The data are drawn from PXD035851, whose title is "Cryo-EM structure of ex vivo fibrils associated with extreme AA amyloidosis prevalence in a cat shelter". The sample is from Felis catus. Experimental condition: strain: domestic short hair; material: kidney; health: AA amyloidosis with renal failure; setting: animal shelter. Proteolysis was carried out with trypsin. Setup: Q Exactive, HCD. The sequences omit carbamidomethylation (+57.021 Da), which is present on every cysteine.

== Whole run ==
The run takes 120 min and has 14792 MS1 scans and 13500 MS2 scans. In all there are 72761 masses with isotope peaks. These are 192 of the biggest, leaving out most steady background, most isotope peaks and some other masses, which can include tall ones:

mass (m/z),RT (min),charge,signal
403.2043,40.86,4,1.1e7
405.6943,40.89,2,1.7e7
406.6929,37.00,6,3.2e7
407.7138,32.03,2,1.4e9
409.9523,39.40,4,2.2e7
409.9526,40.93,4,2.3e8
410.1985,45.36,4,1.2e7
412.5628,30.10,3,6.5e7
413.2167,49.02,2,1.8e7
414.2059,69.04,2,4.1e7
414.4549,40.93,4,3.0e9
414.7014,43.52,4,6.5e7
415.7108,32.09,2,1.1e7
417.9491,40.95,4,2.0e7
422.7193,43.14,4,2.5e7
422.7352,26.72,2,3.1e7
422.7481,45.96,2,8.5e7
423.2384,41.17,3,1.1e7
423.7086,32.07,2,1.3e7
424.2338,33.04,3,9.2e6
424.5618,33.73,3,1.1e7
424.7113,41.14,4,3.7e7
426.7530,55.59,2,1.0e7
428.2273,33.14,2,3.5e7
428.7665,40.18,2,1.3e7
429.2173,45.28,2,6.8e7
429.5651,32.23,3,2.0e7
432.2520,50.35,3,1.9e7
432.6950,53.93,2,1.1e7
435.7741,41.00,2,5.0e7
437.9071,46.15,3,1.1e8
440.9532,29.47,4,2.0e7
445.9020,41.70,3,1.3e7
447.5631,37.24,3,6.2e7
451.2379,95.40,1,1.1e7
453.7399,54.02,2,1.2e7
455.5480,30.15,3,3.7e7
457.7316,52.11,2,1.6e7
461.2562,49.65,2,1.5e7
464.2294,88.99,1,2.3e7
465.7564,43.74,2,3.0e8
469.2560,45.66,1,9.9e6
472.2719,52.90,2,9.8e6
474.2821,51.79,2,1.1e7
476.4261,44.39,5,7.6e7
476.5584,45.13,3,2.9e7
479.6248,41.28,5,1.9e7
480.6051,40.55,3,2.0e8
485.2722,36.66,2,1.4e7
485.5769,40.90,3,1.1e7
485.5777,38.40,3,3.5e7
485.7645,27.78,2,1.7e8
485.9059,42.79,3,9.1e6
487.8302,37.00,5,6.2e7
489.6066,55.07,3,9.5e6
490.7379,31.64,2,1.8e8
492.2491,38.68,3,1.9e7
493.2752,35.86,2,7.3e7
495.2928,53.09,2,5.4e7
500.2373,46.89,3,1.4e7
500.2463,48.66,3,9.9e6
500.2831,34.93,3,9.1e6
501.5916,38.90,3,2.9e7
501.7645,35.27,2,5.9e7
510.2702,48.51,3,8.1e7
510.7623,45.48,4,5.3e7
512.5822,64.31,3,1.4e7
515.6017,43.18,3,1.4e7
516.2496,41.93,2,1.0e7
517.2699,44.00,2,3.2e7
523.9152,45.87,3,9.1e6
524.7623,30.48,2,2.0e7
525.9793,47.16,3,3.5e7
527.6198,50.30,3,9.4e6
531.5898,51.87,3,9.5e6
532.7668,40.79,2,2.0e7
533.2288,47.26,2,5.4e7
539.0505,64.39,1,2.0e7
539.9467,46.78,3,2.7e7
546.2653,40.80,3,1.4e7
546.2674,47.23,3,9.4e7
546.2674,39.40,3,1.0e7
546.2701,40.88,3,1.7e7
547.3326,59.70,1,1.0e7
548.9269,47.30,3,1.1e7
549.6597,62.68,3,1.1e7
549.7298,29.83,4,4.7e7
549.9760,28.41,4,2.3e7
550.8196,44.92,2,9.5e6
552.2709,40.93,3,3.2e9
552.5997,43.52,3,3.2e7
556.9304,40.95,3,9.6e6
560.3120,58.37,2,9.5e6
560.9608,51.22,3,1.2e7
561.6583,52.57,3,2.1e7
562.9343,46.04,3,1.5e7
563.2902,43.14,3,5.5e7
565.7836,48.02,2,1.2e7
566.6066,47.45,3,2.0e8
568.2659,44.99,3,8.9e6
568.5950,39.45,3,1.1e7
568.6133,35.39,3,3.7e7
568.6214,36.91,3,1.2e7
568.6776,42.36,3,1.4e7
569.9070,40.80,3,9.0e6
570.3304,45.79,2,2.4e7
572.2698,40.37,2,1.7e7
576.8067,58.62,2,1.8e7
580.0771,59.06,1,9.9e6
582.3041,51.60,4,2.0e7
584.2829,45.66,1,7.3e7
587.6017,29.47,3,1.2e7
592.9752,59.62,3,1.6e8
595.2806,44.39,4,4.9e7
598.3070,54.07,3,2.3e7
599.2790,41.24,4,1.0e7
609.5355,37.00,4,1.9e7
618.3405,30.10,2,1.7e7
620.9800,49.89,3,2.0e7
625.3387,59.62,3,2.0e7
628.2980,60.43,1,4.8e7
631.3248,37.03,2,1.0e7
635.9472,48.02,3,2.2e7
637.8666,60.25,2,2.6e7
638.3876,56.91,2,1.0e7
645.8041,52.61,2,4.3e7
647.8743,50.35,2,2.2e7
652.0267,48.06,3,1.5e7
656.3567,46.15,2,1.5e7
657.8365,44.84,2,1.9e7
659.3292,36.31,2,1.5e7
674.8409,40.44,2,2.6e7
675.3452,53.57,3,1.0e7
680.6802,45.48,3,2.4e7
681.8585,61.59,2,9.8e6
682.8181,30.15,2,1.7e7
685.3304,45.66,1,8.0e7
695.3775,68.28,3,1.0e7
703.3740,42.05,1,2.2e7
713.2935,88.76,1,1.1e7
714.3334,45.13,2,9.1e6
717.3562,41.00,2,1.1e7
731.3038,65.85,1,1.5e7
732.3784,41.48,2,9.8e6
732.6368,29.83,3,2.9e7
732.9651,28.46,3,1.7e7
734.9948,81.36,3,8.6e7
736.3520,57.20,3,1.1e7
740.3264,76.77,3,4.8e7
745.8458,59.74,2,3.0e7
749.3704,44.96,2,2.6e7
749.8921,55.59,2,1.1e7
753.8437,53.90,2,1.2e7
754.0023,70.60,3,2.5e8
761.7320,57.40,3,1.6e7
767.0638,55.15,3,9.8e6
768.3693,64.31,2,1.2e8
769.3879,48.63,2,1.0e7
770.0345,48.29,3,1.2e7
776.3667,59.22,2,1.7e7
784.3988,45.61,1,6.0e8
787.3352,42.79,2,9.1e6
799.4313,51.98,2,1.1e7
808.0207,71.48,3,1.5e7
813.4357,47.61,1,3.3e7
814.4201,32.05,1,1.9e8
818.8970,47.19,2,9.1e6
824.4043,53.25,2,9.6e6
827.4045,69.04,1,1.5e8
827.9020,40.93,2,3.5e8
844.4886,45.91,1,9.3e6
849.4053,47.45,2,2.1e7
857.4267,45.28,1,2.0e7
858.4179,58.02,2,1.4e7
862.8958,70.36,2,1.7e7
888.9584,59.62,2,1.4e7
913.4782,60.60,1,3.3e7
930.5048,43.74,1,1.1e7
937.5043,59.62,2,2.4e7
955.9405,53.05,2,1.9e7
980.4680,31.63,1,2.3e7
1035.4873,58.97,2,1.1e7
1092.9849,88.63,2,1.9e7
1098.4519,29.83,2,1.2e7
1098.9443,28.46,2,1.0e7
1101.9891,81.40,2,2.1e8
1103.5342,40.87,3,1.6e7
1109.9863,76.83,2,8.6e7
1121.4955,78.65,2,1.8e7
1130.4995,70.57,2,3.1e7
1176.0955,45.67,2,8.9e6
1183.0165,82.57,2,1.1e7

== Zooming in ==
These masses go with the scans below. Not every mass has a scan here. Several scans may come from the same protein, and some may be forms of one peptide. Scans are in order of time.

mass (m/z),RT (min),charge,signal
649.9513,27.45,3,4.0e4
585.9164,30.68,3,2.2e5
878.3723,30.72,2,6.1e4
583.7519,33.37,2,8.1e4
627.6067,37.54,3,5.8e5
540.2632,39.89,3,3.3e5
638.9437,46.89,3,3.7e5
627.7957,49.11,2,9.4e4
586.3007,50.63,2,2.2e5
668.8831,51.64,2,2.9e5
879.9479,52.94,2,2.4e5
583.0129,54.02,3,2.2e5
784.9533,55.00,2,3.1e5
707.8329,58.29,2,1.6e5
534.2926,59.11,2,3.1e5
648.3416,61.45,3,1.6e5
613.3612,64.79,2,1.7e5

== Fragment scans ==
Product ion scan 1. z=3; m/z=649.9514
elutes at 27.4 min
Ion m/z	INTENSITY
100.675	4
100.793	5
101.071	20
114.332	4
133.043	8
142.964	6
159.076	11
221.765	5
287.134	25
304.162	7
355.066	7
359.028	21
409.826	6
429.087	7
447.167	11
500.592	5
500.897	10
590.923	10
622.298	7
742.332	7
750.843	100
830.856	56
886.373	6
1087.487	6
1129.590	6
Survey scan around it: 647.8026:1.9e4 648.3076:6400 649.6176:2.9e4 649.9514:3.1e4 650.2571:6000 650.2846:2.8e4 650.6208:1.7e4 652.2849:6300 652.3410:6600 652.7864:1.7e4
First choice: TGQCPCRPGVEGQACNR as its M+1 isotope
Assignment confidence: 90%
Source protein: Laminin subunit gamma 3 (LAMC3, A0ABI8AC49)
Fragment ions: 1087.487 [y10+] | 622.298 [y11++] | 750.843 [y13++] | 830.856 [y14++] | 159.076 [b2+] | 287.134 [b3+] | 447.167 [b4+] | 742.332 [y13-NH3++] | 886.373 [y15-NH3++] | 101.071 [immonium Q] | 133.043 [immonium C(cam)]

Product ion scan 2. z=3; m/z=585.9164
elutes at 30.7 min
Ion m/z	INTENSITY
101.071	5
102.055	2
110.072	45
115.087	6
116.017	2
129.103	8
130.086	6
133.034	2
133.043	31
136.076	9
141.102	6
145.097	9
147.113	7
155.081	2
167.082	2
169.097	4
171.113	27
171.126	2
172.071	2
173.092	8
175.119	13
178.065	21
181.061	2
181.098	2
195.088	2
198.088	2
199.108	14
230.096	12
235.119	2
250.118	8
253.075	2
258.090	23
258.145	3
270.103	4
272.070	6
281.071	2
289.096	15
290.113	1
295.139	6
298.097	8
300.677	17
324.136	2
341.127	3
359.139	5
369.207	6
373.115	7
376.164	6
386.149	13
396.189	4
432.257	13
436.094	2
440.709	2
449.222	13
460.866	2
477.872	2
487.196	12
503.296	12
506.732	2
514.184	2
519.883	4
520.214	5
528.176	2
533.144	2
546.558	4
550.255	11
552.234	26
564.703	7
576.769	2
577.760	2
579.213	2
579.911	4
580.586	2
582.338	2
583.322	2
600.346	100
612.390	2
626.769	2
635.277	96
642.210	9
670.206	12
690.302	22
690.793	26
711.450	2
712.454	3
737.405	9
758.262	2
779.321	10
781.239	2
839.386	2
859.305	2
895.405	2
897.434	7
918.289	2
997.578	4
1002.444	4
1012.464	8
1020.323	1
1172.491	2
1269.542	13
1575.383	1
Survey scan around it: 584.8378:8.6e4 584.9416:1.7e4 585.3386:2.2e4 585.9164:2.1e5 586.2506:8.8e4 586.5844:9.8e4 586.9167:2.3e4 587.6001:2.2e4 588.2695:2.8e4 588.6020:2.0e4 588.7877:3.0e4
First choice: TPCQPCDCHPAGSLR
Assignment confidence: 99%
Source protein: Laminin subunit gamma 3 (LAMC3, A0ABI8AC49)
Fragment ions: 175.119 [y1+] | 432.257 [y4+] | 503.296 [y5+] | 600.346 [y6+] | 300.677 [y6++] | 737.405 [y7+] | 369.207 [y7++] | 897.434 [y8+] | 449.222 [y8++] | 1012.464 [y9+] | 506.732 [y9++] | 1172.491 [y10+] | 1269.542 [y11+] | 635.277 [y11++] | 779.321 [y13++] | 519.883 [y13+++] | 552.234 [y14+++] | 199.108 [b2+] | 359.139 [b3+] | 487.196 [b4+] | 859.305 [b7+] | 582.338 [y6-H2O+] | 583.322 [y6-NH3+] | 440.709 [y8-NH3++] | 626.769 [y11-NH3++] | 690.302 [y12-H2O++] | 690.793 [y12-NH3++] | 181.098 [b2-H2O+] | 341.127 [b3-H2O+] | 171.113 [a2+] | 579.911 [prec-H2O+++] | 141.102 [internal PA-CO] | 169.097 [internal PA] | 230.096 [internal PC-CO] | 235.119 [internal HP] | 258.090 [internal PC] | 258.145 [internal GSL] | 270.103 [internal CH-CO] | 289.096 [internal CQ] | 298.097 [internal CH] | 373.115 [internal PCD] | 386.149 [internal PCQ] | 436.094 [internal CDC] | 670.206 [internal PCDCH] | 758.262 [internal PCQPCD] | 101.071 [immonium Q] | 110.072 [immonium H] | 133.043 [immonium C(cam)] | 520.214 [y13+++ M+1]

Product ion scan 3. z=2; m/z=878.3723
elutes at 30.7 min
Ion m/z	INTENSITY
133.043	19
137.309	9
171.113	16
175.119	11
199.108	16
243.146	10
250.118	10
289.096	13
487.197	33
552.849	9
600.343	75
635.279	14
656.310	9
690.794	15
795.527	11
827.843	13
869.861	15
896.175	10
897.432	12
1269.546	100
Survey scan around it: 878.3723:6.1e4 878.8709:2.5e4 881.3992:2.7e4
Same neutral mass as scan 2, in a different charge state and at about the same time. The peaks in common include that scan's b2+, b4+, y1+, y6+, y8+, y11+ and y11++.
First choice: TPCQPCDCHPAGSLR
Assignment confidence: 90%
Source protein: Laminin subunit gamma 3 (LAMC3, A0ABI8AC49)
Fragment ions: 175.119 [y1+] | 600.343 [y6+] | 897.432 [y8+] | 1269.546 [y11+] | 635.279 [y11++] | 827.843 [y14++] | 199.108 [b2+] | 487.197 [b4+] | 690.794 [y12-NH3++] | 171.113 [a2+] | 869.861 [prec-NH3++] | 289.096 [internal CQ] | 133.043 [immonium C(cam)]

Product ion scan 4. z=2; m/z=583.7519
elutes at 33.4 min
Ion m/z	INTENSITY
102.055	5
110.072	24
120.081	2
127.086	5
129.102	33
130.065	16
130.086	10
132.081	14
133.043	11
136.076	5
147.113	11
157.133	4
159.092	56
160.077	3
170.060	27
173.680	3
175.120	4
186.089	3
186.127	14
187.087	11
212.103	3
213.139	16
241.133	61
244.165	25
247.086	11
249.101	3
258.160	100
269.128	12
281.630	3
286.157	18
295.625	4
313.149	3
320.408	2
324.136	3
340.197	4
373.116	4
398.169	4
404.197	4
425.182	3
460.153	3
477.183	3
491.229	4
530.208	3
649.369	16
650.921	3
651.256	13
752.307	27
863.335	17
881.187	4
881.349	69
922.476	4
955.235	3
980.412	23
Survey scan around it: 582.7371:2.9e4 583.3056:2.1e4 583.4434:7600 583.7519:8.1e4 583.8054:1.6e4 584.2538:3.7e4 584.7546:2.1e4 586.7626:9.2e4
First choice: WVETCSCPK
Assignment confidence: 99%
Source protein: Laminin subunit gamma 3 (LAMC3, A0ABI8AC49)
Fragment ions: 147.113 [y1+] | 244.165 [y2+] | 404.197 [y3+] | 491.229 [y4+] | 651.256 [y5+] | 752.307 [y6+] | 881.349 [y7+] | 980.412 [y8+] | 286.157 [b2+] | 129.102 [y1-H2O+] | 130.086 [y1-NH3+] | 863.335 [y7-H2O+] | 258.160 [a2+] | 102.055 [immonium E] | 133.043 [immonium C(cam)] | 159.092 [immonium W]

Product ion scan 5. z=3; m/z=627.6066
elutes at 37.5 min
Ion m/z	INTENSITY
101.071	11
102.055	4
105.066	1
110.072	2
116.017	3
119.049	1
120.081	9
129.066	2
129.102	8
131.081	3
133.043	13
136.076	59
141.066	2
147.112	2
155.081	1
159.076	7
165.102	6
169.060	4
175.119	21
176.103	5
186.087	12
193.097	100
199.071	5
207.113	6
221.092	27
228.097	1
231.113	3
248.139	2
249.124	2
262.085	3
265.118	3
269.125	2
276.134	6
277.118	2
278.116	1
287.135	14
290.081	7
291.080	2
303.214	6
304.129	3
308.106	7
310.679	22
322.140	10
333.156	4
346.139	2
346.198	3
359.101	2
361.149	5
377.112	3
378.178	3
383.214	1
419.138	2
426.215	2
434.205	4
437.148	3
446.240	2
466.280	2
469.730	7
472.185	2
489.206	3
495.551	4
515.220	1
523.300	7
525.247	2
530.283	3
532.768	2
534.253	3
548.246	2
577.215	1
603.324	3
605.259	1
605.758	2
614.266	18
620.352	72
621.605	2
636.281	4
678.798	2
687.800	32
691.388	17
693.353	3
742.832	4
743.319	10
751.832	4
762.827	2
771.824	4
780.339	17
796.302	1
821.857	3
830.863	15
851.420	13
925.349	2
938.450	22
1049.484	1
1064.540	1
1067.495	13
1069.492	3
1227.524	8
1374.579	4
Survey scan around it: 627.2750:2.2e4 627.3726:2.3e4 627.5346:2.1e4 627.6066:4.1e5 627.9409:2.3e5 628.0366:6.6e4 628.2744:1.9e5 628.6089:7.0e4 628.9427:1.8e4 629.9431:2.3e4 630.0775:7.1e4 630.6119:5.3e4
First choice: GYTGQFCESCAPGYKR
Assignment confidence: 99%
Source protein: Laminin subunit gamma 3 (LAMC3, A0ABI8AC49)
Fragment ions: 175.119 [y1+] | 303.214 [y2+] | 466.280 [y3+] | 523.300 [y4+] | 620.352 [y5+] | 310.679 [y5++] | 691.388 [y6+] | 346.198 [y6++] | 851.420 [y7+] | 426.215 [y7++] | 938.450 [y8+] | 469.730 [y8++] | 1067.495 [y9+] | 534.253 [y9++] | 1227.524 [y10+] | 614.266 [y10++] | 687.800 [y11++] | 751.832 [y12++] | 780.339 [y13++] | 830.863 [y14++] | 221.092 [b2+] | 322.140 [b3+] | 603.324 [y5-NH3+] | 1049.484 [y9-H2O+] | 525.247 [y9-H2O++] | 605.259 [y10-H2O++] | 605.758 [y10-NH3++] | 678.798 [y11-H2O++] | 743.319 [y12-NH3++] | 771.824 [y13-NH3++] | 821.857 [y14-H2O++] | 304.129 [b3-H2O+] | 361.149 [b4-H2O+] | 489.206 [b5-H2O+] | 636.281 [b6-H2O+] | 796.302 [b7-H2O+] | 925.349 [b8-H2O+] | 193.097 [a2+] | 621.605 [prec-H2O+++] | 131.081 [internal TG-CO] | 141.066 [internal TG-H2O] | 155.081 [internal PG] | 159.076 [internal TG] | 186.087 [internal GQ] | 248.139 [internal QF-CO] | 262.085 [internal CE-CO] | 265.118 [internal YT] | 269.125 [internal TGQ-H2O] | 276.134 [internal QF] | 287.135 [internal TGQ] | 290.081 [internal CE] | 308.106 [internal FC] | 333.156 [internal GQF] | 359.101 [internal CES-H2O] | 377.112 [internal CES] | 419.138 [internal FCE-H2O] | 434.205 [internal TGQF] | 437.148 [internal FCE] | 446.240 [internal PGYK] | 101.071 [immonium Q] | 102.055 [immonium E] | 120.081 [immonium F] | 133.043 [immonium C(cam)] | 136.076 [immonium Y]

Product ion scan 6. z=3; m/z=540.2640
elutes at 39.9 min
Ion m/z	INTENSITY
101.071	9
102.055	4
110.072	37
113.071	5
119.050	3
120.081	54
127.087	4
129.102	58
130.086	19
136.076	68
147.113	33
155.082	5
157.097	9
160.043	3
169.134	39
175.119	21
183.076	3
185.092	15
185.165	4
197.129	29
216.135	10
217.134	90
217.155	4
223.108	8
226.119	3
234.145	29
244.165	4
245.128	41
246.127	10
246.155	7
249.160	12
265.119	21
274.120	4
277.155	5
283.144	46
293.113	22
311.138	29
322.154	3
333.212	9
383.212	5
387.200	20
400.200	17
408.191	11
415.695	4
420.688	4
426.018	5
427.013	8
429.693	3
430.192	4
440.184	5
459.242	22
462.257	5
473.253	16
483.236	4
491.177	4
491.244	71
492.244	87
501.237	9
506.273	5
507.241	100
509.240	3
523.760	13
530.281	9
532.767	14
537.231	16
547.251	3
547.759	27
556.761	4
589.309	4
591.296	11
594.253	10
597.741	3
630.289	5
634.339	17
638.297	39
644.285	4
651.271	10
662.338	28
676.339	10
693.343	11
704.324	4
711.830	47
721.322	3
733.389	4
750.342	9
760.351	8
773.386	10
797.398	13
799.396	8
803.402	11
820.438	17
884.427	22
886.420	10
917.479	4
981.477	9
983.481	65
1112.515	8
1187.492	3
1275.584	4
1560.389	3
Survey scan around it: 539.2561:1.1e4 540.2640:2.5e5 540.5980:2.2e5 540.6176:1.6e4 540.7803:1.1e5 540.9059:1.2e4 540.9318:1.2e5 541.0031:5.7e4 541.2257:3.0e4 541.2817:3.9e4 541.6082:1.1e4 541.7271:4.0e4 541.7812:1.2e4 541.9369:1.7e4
First choice: VPFYEPSHAEEVSK
Assignment confidence: 99%
Source protein: Ectonucleotide pyrophosphatase/phosphodiesterase family member 3 (ENPP3, A0ABI7XG65)
Fragment ions: 147.113 [y1+] | 234.145 [y2+] | 333.212 [y3+] | 462.257 [y4+] | 591.296 [y5+] | 662.338 [y6+] | 799.396 [y7+] | 400.200 [y7++] | 886.420 [y8+] | 983.481 [y9+] | 492.244 [y9++] | 1112.515 [y10+] | 556.761 [y10++] | 1275.584 [y11+] | 638.297 [y11++] | 711.830 [y12++] | 760.351 [y13++] | 507.241 [y13+++] | 197.129 [b2+] | 129.102 [y1-H2O+] | 130.086 [y1-NH3+] | 216.135 [y2-H2O+] | 483.236 [y9-H2O++] | 547.759 [y10-H2O++] | 169.134 [a2+] | 157.097 [internal PS-CO] | 185.092 [internal PS] | 217.134 [internal PF-CO] | 245.128 [internal PF] | 265.119 [internal YE-CO] | 283.144 [internal FY-CO] | 293.113 [internal YE] | 311.138 [internal FY] | 408.191 [internal PFY] | 440.184 [internal FYE] | 537.231 [internal PFYE] | 651.271 [internal PSHAEE] | 721.322 [internal PFYEPS] | 102.055 [immonium E] | 110.072 [immonium H] | 120.081 [immonium F] | 136.076 [immonium Y]
Likely also present: VPSYQALM[Oxidation]R/2 at m/z 540.78, with 175.119 [y1+] | 322.154 [y2+] | 506.273 [y4+] | 797.398 [y6+] | 884.427 [y7+] | 981.477 [y8+]

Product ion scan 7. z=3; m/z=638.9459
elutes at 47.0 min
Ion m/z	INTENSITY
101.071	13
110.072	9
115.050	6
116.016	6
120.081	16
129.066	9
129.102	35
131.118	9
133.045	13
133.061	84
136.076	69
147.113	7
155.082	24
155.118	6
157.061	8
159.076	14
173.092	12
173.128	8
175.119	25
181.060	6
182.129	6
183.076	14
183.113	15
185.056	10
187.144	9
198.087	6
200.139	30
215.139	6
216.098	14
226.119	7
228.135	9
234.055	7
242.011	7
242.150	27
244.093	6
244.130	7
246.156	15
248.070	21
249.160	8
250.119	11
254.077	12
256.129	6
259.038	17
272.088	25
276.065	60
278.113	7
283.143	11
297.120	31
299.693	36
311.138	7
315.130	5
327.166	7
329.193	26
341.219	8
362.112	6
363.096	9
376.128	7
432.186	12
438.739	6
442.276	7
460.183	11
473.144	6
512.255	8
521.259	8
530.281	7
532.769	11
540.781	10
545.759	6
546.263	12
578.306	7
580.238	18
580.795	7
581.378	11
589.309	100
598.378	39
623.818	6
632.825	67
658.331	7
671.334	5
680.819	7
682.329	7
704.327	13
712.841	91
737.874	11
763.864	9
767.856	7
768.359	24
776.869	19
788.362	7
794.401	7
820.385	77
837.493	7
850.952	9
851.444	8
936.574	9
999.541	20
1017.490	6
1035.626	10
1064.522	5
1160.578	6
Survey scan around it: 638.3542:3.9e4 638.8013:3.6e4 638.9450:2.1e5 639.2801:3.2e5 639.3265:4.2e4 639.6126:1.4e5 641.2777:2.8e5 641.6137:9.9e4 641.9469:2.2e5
First choice: DCSQCSPGFYDLRPGR
Assignment confidence: 99%
Source protein: Laminin subunit gamma 3 (LAMC3, A0ABI8AC49)
Fragment ions: 175.119 [y1+] | 329.193 [y3+] | 598.378 [y5+] | 299.693 [y5++] | 438.739 [y7++] | 540.781 [y9++] | 589.309 [y10++] | 632.825 [y11++] | 712.841 [y12++] | 776.869 [y13++] | 820.385 [y14++] | 276.065 [b2+] | 363.096 [b3+] | 1160.578 [y10-NH3+] | 580.795 [y10-NH3++] | 623.818 [y11-H2O++] | 704.327 [y12-NH3++] | 768.359 [y13-NH3++] | 473.144 [b4-H2O+] | 248.070 [a2+] | 155.082 [internal PG] | 198.087 [internal SQ-H2O] | 216.098 [internal SQ] | 283.143 [internal FY-CO] | 311.138 [internal FY] | 376.128 [internal CSQ] | 580.238 [internal PGFYD] | 101.071 [immonium Q] | 120.081 [immonium F] | 133.045 [immonium C(cam)] | 136.076 [immonium Y]
Likely also present: LQVVQQPLPVR/2 at m/z 638.89, with 242.150 [b2+] | 341.219 [b3+] | 581.378 [y5+] | 837.493 [y7+] | 1035.626 [y9+]

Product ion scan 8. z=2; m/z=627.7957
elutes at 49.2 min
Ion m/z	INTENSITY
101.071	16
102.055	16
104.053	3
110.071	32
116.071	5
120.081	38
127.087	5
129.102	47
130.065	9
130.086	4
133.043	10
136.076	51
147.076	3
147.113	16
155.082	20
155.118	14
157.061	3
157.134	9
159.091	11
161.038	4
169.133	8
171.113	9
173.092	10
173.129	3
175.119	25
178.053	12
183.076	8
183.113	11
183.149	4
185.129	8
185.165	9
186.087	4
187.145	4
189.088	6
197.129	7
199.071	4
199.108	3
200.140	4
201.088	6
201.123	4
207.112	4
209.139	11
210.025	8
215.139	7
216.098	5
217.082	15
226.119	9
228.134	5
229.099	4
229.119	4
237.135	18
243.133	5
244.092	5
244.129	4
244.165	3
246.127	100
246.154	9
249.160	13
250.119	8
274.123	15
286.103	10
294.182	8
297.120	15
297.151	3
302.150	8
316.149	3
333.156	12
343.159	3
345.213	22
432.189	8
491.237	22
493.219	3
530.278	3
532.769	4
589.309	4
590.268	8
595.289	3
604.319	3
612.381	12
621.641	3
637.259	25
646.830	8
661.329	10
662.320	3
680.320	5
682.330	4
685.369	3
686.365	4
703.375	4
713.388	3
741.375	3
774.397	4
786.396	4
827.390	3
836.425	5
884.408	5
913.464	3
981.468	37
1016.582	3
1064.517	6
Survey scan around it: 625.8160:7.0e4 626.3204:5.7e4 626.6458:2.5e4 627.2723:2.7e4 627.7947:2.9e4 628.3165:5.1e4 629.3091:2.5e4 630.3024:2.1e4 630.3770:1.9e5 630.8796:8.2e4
First choice: CLPGFYGDPTK
Assignment confidence: 99%
Source protein: Laminin subunit alpha 2 (LAMA2, A0ABI7XR20)
Fragment ions: 147.113 [y1+] | 345.213 [y3+] | 680.320 [y6+] | 827.390 [y7+] | 884.408 [y8+] | 981.468 [y9+] | 491.237 [y9++] | 274.123 [b2+] | 129.102 [y1-H2O+] | 130.086 [y1-NH3+] | 662.320 [y6-H2O+] | 133.043 [a1+] | 246.127 [a2+] | 302.150 [internal PGF] | 637.259 [internal PGFYGD] | 120.081 [immonium F] | 136.076 [immonium Y]

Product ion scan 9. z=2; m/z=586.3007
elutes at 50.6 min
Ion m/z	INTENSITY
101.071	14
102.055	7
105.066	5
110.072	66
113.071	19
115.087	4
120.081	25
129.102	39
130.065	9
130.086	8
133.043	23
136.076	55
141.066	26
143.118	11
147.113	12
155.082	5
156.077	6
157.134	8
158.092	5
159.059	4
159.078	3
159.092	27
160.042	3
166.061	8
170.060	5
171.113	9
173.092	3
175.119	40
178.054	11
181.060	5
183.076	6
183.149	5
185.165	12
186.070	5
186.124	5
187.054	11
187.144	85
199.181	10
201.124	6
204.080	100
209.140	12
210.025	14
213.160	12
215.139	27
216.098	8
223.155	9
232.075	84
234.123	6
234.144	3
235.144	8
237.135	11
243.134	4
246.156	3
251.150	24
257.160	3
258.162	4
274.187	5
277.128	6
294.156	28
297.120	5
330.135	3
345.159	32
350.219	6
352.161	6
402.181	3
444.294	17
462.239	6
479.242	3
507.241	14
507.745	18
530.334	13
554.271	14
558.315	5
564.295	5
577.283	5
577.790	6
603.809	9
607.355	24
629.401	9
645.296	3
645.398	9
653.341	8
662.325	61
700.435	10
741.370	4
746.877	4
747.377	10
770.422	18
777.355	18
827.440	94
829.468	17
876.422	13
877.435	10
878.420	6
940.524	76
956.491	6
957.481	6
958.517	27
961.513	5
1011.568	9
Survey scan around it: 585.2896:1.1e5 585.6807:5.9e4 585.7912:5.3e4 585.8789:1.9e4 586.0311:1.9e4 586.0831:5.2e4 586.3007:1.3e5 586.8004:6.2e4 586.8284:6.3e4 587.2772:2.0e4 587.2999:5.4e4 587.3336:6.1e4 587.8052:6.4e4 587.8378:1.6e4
First choice: CALGYYGIVR
Assignment confidence: 99%
Source protein: Laminin subunit alpha 2 (LAMA2, A0ABI7XR20)
Fragment ions: 175.119 [y1+] | 274.187 [y2+] | 444.294 [y4+] | 607.355 [y5+] | 770.422 [y6+] | 827.440 [y7+] | 940.524 [y8+] | 1011.568 [y9+] | 232.075 [b2+] | 345.159 [b3+] | 402.181 [b4+] | 158.092 [y1-NH3+] | 257.160 [y2-NH3+] | 133.043 [a1+] | 204.080 [a2+] | 577.790 [prec-NH3++] | 136.076 [immonium Y]

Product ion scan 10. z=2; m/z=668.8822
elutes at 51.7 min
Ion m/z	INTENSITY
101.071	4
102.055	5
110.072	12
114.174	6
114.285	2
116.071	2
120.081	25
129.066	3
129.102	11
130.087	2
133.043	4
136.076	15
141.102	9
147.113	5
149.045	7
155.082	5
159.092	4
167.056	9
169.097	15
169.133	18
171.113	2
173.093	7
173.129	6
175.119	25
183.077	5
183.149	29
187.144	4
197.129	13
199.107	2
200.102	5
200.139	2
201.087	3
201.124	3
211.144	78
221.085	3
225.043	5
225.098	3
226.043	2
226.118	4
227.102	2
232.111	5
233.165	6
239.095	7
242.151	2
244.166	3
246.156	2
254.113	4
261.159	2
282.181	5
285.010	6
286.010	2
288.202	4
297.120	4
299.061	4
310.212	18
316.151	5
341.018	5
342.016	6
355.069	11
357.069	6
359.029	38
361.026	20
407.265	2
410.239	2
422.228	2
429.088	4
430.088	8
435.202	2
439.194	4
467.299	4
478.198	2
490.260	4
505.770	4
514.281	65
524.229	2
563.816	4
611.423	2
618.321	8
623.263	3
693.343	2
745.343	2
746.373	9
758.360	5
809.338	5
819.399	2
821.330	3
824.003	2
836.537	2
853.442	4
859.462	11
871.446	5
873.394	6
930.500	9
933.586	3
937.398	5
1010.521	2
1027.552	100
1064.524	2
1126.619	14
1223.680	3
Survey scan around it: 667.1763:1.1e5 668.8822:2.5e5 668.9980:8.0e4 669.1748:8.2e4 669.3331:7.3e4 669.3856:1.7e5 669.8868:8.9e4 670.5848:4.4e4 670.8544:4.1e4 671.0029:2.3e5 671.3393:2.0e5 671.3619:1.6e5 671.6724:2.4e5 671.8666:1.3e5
First choice: LPVPALQQSLDR
Assignment confidence: 99%
Source protein: Choline/carnitine acyltransferase domain-containing protein (CRAT, A0ABI7XV32)
Fragment ions: 175.119 [y1+] | 490.260 [y4+] | 618.321 [y5+] | 746.373 [y6+] | 859.462 [y7+] | 930.500 [y8+] | 1027.552 [y9+] | 514.281 [y9++] | 1126.619 [y10+] | 563.816 [y10++] | 1223.680 [y11+] | 211.144 [b2+] | 310.212 [b3+] | 407.265 [b4+] | 1010.521 [y9-NH3+] | 505.770 [y9-NH3++] | 183.149 [a2+] | 141.102 [internal PA-CO] | 169.097 [internal PA] | 169.133 [internal PV-CO] | 173.129 [internal SL-CO] | 197.129 [internal PV] | 201.124 [internal SL] | 242.151 [internal LQ] | 282.181 [internal PAL] | 316.151 [internal SLD] | 410.239 [internal PALQ] | 101.071 [immonium Q]

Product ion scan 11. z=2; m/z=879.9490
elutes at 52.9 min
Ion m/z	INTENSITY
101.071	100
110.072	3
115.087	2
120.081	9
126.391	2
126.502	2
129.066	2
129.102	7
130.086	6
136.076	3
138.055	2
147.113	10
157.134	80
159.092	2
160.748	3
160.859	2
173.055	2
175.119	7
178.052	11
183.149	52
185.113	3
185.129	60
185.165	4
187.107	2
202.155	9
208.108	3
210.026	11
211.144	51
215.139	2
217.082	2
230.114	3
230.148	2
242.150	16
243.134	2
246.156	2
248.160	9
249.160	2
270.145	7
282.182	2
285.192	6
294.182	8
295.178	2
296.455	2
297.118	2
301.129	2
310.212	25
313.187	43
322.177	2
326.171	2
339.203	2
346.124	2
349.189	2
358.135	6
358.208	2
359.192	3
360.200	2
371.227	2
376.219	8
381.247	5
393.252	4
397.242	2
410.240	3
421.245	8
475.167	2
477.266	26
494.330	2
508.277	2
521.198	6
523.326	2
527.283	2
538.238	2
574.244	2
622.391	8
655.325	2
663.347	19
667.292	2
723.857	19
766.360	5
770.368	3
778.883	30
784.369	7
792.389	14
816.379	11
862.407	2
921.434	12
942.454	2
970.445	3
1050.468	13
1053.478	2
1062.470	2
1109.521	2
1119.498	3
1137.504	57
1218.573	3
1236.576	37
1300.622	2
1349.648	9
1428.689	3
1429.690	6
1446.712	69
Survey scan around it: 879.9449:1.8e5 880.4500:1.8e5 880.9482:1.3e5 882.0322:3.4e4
First choice: ALQPIVSEEEWTQTK
Assignment confidence: 99%
Source protein: Choline/carnitine acyltransferase domain-containing protein (CRAT, A0ABI7XV32)
Fragment ions: 147.113 [y1+] | 248.160 [y2+] | 376.219 [y3+] | 477.266 [y4+] | 663.347 [y5+] | 792.389 [y6+] | 921.434 [y7+] | 1050.468 [y8+] | 1137.504 [y9+] | 1236.576 [y10+] | 1349.648 [y11+] | 1446.712 [y12+] | 723.857 [y12++] | 185.129 [b2+] | 313.187 [b3+] | 410.240 [b4+] | 523.326 [b5+] | 622.391 [b6+] | 129.102 [y1-H2O+] | 130.086 [y1-NH3+] | 230.148 [y2-H2O+] | 358.208 [y3-H2O+] | 359.192 [y3-NH3+] | 1119.498 [y9-H2O+] | 1218.573 [y10-H2O+] | 1428.689 [y12-H2O+] | 1429.690 [y12-NH3+] | 778.883 [y13-H2O++] | 295.178 [b3-H2O+] | 157.134 [a2+] | 285.192 [a3+] | 183.149 [internal PI-CO] | 187.107 [internal VS] | 211.144 [internal PI] | 217.082 [internal SE] | 230.114 [internal TQ] | 242.150 [internal LQ] | 310.212 [internal PIV] | 339.203 [internal LQP] | 346.124 [internal SEE] | 397.242 [internal PIVS] | 475.167 [internal SEEE] | 655.325 [internal PIVSEE] | 101.071 [immonium Q] | 159.092 [immonium W]

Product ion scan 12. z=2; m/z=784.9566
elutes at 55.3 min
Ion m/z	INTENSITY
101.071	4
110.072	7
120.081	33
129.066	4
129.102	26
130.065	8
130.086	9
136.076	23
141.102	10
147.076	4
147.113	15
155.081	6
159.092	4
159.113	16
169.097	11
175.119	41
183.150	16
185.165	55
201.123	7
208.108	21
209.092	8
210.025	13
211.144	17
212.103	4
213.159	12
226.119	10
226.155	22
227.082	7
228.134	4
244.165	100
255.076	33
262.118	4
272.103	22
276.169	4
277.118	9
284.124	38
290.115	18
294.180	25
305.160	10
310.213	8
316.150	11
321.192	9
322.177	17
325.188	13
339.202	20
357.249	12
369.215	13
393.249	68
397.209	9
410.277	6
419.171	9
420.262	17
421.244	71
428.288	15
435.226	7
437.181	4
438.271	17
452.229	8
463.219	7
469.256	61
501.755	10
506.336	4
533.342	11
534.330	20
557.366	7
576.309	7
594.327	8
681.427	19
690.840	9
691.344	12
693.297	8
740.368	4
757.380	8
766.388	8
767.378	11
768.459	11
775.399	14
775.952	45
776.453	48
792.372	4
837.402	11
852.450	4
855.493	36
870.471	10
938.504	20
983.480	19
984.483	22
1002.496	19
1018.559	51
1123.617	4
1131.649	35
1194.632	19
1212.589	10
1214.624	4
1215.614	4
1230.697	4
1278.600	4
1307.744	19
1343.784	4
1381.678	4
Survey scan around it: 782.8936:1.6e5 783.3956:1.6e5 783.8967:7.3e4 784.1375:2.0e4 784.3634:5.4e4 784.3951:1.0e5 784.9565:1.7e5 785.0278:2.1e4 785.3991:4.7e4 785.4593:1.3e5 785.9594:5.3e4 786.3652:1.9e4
First choice: QPLVIYSSPGVALPK
Assignment confidence: 99%
Source protein: Choline/carnitine acyltransferase domain-containing protein (CRAT, A0ABI7XV32)
Fragment ions: 147.113 [y1+] | 244.165 [y2+] | 357.249 [y3+] | 428.288 [y4+] | 681.427 [y7+] | 768.459 [y8+] | 855.493 [y9+] | 1018.559 [y10+] | 1131.649 [y11+] | 1230.697 [y12+] | 1343.784 [y13+] | 226.119 [b2+] | 339.202 [b3+] | 438.271 [b4+] | 129.102 [y1-H2O+] | 130.086 [y1-NH3+] | 226.155 [y2-H2O+] | 410.277 [y4-H2O+] | 208.108 [b2-H2O+] | 209.092 [b2-NH3+] | 321.192 [b3-H2O+] | 322.177 [b3-NH3+] | 420.262 [b4-H2O+] | 421.244 [b4-NH3+] | 533.342 [b5-H2O+] | 534.330 [b5-NH3+] | 870.471 [b8-H2O+] | 1123.617 [b11-H2O+] | 1307.744 [b13-H2O+] | 101.071 [a1+] | 775.952 [prec-H2O++] | 776.453 [prec-NH3++] | 155.081 [internal PG] | 183.150 [internal PL-CO] | 185.165 [internal LV-CO] | 211.144 [internal PL] | 213.159 [internal LV] | 228.134 [internal GVA] | 310.213 [internal PLV] | 325.188 [internal PGVA] | 136.076 [immonium Y]

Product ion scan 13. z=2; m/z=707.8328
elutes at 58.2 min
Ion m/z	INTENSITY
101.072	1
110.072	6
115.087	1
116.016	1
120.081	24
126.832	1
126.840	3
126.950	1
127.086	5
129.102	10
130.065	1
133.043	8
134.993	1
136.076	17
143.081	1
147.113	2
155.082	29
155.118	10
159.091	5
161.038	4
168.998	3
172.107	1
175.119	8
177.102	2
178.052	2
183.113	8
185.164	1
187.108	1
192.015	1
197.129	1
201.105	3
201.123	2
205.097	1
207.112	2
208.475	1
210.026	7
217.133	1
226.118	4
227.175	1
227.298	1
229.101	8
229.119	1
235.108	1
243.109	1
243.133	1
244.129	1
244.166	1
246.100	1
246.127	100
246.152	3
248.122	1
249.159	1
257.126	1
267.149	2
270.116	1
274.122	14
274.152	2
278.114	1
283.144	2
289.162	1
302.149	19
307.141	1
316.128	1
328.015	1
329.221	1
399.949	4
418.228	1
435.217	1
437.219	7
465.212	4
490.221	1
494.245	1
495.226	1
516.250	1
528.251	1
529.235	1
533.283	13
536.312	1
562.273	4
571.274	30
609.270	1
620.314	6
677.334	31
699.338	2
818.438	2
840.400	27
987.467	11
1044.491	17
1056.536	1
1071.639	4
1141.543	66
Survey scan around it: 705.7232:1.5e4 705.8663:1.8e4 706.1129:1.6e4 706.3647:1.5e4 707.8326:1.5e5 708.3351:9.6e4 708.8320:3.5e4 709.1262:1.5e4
First choice: CLPGFYGSPFGGR
Assignment confidence: 99%
Source protein: Laminin subunit gamma 3 (LAMC3, A0ABI8AC49)
Fragment ions: 175.119 [y1+] | 289.162 [y3+] | 533.283 [y5+] | 620.314 [y6+] | 677.334 [y7+] | 840.400 [y8+] | 987.467 [y9+] | 1044.491 [y10+] | 1141.543 [y11+] | 571.274 [y11++] | 274.122 [b2+] | 302.149 [y6-NH3++] | 562.273 [y11-H2O++] | 133.043 [a1+] | 246.127 [a2+] | 127.086 [internal PG-CO] | 155.082 [internal PG] | 177.102 [internal GF-CO] | 205.097 [internal GF] | 465.212 [internal PGFY] | 609.270 [internal PGFYGS] | 120.081 [immonium F] | 136.076 [immonium Y]

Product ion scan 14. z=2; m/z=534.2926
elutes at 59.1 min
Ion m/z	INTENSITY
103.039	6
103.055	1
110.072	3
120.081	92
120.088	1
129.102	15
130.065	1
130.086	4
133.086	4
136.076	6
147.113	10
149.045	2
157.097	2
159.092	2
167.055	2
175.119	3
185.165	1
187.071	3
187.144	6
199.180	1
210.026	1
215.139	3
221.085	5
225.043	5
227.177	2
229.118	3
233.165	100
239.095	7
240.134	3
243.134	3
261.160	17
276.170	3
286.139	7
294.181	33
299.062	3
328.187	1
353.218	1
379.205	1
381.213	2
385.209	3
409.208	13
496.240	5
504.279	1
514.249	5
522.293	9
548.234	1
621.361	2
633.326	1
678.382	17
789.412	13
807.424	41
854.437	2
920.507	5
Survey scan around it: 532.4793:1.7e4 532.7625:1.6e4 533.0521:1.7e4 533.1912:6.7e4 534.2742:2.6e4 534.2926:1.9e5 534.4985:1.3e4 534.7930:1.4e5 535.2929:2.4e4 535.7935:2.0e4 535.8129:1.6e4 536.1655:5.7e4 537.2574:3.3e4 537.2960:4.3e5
First choice: FIEGVLDFK
Assignment confidence: 99%
Source protein: Choline/carnitine acyltransferase domain-containing protein (CRAT, A0ABI7XV32)
Fragment ions: 147.113 [y1+] | 294.181 [y2+] | 409.208 [y3+] | 522.293 [y4+] | 621.361 [y5+] | 678.382 [y6+] | 807.424 [y7+] | 920.507 [y8+] | 261.160 [b2+] | 129.102 [y1-H2O+] | 130.086 [y1-NH3+] | 276.170 [y2-H2O+] | 504.279 [y4-H2O+] | 789.412 [y7-H2O+] | 233.165 [a2+] | 157.097 [internal GV] | 187.071 [internal EG] | 215.139 [internal IE-CO] | 229.118 [internal LD] | 243.134 [internal IE] | 286.139 [internal EGV] | 328.187 [internal VLD] | 385.209 [internal GVLD] | 120.081 [immonium F]

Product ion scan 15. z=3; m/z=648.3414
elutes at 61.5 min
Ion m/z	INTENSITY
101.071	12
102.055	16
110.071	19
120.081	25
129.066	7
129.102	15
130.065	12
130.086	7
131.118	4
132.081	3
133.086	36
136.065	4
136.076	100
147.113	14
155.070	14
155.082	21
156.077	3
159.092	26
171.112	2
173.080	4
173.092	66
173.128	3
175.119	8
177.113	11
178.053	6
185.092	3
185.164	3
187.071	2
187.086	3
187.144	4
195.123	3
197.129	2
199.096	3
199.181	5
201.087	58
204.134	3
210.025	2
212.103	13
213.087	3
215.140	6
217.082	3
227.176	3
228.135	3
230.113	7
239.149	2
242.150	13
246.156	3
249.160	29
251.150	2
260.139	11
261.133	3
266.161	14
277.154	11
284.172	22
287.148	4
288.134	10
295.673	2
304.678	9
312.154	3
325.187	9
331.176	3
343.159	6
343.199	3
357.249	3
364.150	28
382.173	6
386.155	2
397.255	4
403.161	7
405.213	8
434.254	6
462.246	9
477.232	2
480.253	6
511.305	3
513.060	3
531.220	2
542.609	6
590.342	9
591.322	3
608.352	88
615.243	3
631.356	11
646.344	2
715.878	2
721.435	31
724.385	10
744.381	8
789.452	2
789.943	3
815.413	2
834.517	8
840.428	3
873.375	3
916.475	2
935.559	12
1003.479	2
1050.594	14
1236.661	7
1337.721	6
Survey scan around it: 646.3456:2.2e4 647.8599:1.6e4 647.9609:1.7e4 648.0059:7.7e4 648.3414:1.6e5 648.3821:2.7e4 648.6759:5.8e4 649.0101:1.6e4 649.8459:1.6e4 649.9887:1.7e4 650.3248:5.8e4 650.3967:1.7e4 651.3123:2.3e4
First choice: AEYLQTWDTLLPNIHK as its M+1 isotope
Assignment confidence: 99%
Source protein: Ectonucleotide pyrophosphatase/phosphodiesterase family member 3 (ENPP3, A0ABI7XG65)
Fragment ions: 147.113 [y1+] | 284.172 [y2+] | 397.255 [y3+] | 511.305 [y4+] | 608.352 [y5+] | 304.678 [y5++] | 721.435 [y6+] | 834.517 [y7+] | 935.559 [y8+] | 1050.594 [y9+] | 1236.661 [y10+] | 1337.721 [y11+] | 789.943 [y13++] | 201.087 [b2+] | 364.150 [b3+] | 477.232 [b4+] | 129.102 [y1-H2O+] | 130.086 [y1-NH3+] | 266.161 [y2-H2O+] | 591.322 [y5-NH3+] | 724.385 [y12-H2O++] | 173.092 [a2+] | 187.144 [internal TL-CO] | 197.129 [internal TL-H2O] | 199.181 [internal LL-CO] | 212.103 [internal PN] | 215.140 [internal TL] | 217.082 [internal DT] | 227.176 [internal LL] | 228.135 [internal NI] | 230.113 [internal QT] | 242.150 [internal LQ] | 249.160 [internal YL-CO] | 251.150 [internal IH] | 260.139 [internal TW-CO] | 277.154 [internal YL] | 288.134 [internal TW] | 325.187 [internal LPN] | 343.199 [internal LQT] | 403.161 [internal TWD] | 405.213 [internal YLQ] | 462.246 [internal PNIH] | 531.220 [internal QTWD] | 101.071 [immonium Q] | 102.055 [immonium E] | 110.071 [immonium H] | 136.076 [immonium Y] | 159.092 [immonium W]

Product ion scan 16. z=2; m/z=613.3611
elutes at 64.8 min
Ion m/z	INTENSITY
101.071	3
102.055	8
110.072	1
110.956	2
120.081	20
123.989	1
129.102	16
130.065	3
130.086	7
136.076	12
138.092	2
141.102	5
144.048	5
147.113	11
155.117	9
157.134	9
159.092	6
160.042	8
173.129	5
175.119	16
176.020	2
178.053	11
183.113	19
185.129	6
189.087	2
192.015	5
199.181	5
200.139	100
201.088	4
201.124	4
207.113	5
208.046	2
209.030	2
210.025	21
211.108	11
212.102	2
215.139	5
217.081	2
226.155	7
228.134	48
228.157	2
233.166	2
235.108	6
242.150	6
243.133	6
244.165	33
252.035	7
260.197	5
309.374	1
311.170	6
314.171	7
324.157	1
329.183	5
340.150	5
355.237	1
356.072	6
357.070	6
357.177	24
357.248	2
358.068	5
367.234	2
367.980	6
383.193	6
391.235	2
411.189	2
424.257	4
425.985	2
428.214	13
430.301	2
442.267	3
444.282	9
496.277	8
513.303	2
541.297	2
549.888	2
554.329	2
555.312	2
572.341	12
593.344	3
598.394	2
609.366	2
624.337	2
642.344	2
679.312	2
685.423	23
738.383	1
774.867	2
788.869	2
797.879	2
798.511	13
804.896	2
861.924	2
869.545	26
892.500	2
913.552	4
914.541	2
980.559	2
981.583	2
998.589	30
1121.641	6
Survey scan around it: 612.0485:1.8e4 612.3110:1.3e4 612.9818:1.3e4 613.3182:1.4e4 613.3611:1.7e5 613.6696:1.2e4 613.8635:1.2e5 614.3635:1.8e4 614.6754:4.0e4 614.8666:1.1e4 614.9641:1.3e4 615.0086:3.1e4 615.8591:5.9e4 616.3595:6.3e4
First choice: NLEAILQSLPK
Assignment confidence: 99%
Source protein: Laminin subunit gamma 3 (LAMC3, A0ABI8AC49)
Fragment ions: 147.113 [y1+] | 244.165 [y2+] | 357.248 [y3+] | 444.282 [y4+] | 572.341 [y5+] | 685.423 [y6+] | 798.511 [y7+] | 869.545 [y8+] | 998.589 [y9+] | 228.134 [b2+] | 357.177 [b3+] | 428.214 [b4+] | 541.297 [b5+] | 129.102 [y1-H2O+] | 130.086 [y1-NH3+] | 226.155 [y2-H2O+] | 554.329 [y5-H2O+] | 555.312 [y5-NH3+] | 211.108 [b2-NH3+] | 340.150 [b3-NH3+] | 411.189 [b4-NH3+] | 200.139 [a2+] | 329.183 [a3+] | 513.303 [a5+] | 157.134 [internal AI-CO] | 173.129 [internal SL-CO] | 183.113 [internal SL-H2O] | 185.129 [internal AI] | 201.088 [internal EA] | 201.124 [internal SL] | 215.139 [internal LE-CO] | 242.150 [internal LQ] | 243.133 [internal LE] | 314.171 [internal LEA] | 355.237 [internal ILQ] | 442.267 [internal ILQS] | 101.071 [immonium Q] | 102.055 [immonium E]

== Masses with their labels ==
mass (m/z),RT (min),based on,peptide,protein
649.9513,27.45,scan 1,TGQCPCRPGVEGQACNR as its M+1 isotope,LAMC3
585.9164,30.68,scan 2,TPCQPCDCHPAGSLR,LAMC3
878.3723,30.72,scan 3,TPCQPCDCHPAGSLR,LAMC3
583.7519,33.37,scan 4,WVETCSCPK,LAMC3
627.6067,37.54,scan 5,GYTGQFCESCAPGYKR,LAMC3
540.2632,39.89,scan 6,VPFYEPSHAEEVSK,ENPP3
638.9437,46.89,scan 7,DCSQCSPGFYDLRPGR,LAMC3
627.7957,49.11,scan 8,CLPGFYGDPTK,LAMA2
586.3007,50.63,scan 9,CALGYYGIVR,LAMA2
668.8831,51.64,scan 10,LPVPALQQSLDR,CRAT
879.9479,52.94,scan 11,ALQPIVSEEEWTQTK,CRAT
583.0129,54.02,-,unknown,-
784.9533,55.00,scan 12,QPLVIYSSPGVALPK,CRAT
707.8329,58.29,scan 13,CLPGFYGSPFGGR,LAMC3
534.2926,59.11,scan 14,FIEGVLDFK,CRAT
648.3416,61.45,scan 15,AEYLQTWDTLLPNIHK as its M+1 isotope,ENPP3
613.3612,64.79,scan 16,NLEAILQSLPK,LAMC3

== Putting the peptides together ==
- Scans 1, 2, 3, 4, 5, 7, 13 and 16: 7 peptides of Laminin subunit gamma 3 (LAMC3, A0ABI8AC49). These scans cover residues 271-285, 580-604, 647-659, 808-823, 844-860 and 1517-1527 of its 1533 residues.
- Scans 6 and 15: 2 peptides of Ectonucleotide pyrophosphatase/phosphodiesterase family member 3 (ENPP3, A0ABI7XG65). These scans cover residues 171-186 and 544-557 of its 874 residues.
- Scans 8 and 9: 2 peptides of Laminin subunit alpha 2 (LAMA2, A0ABI7XR20). These scans cover residues 809-819 and 1560-1569 of its 3183 residues.
- Scans 10, 11, 12 and 14: 4 peptides of Choline/carnitine acyltransferase domain-containing protein (CRAT, A0ABI7XV32). These scans cover residues 38-49, 53-67, 112-126 and 142-150 of its 626 residues.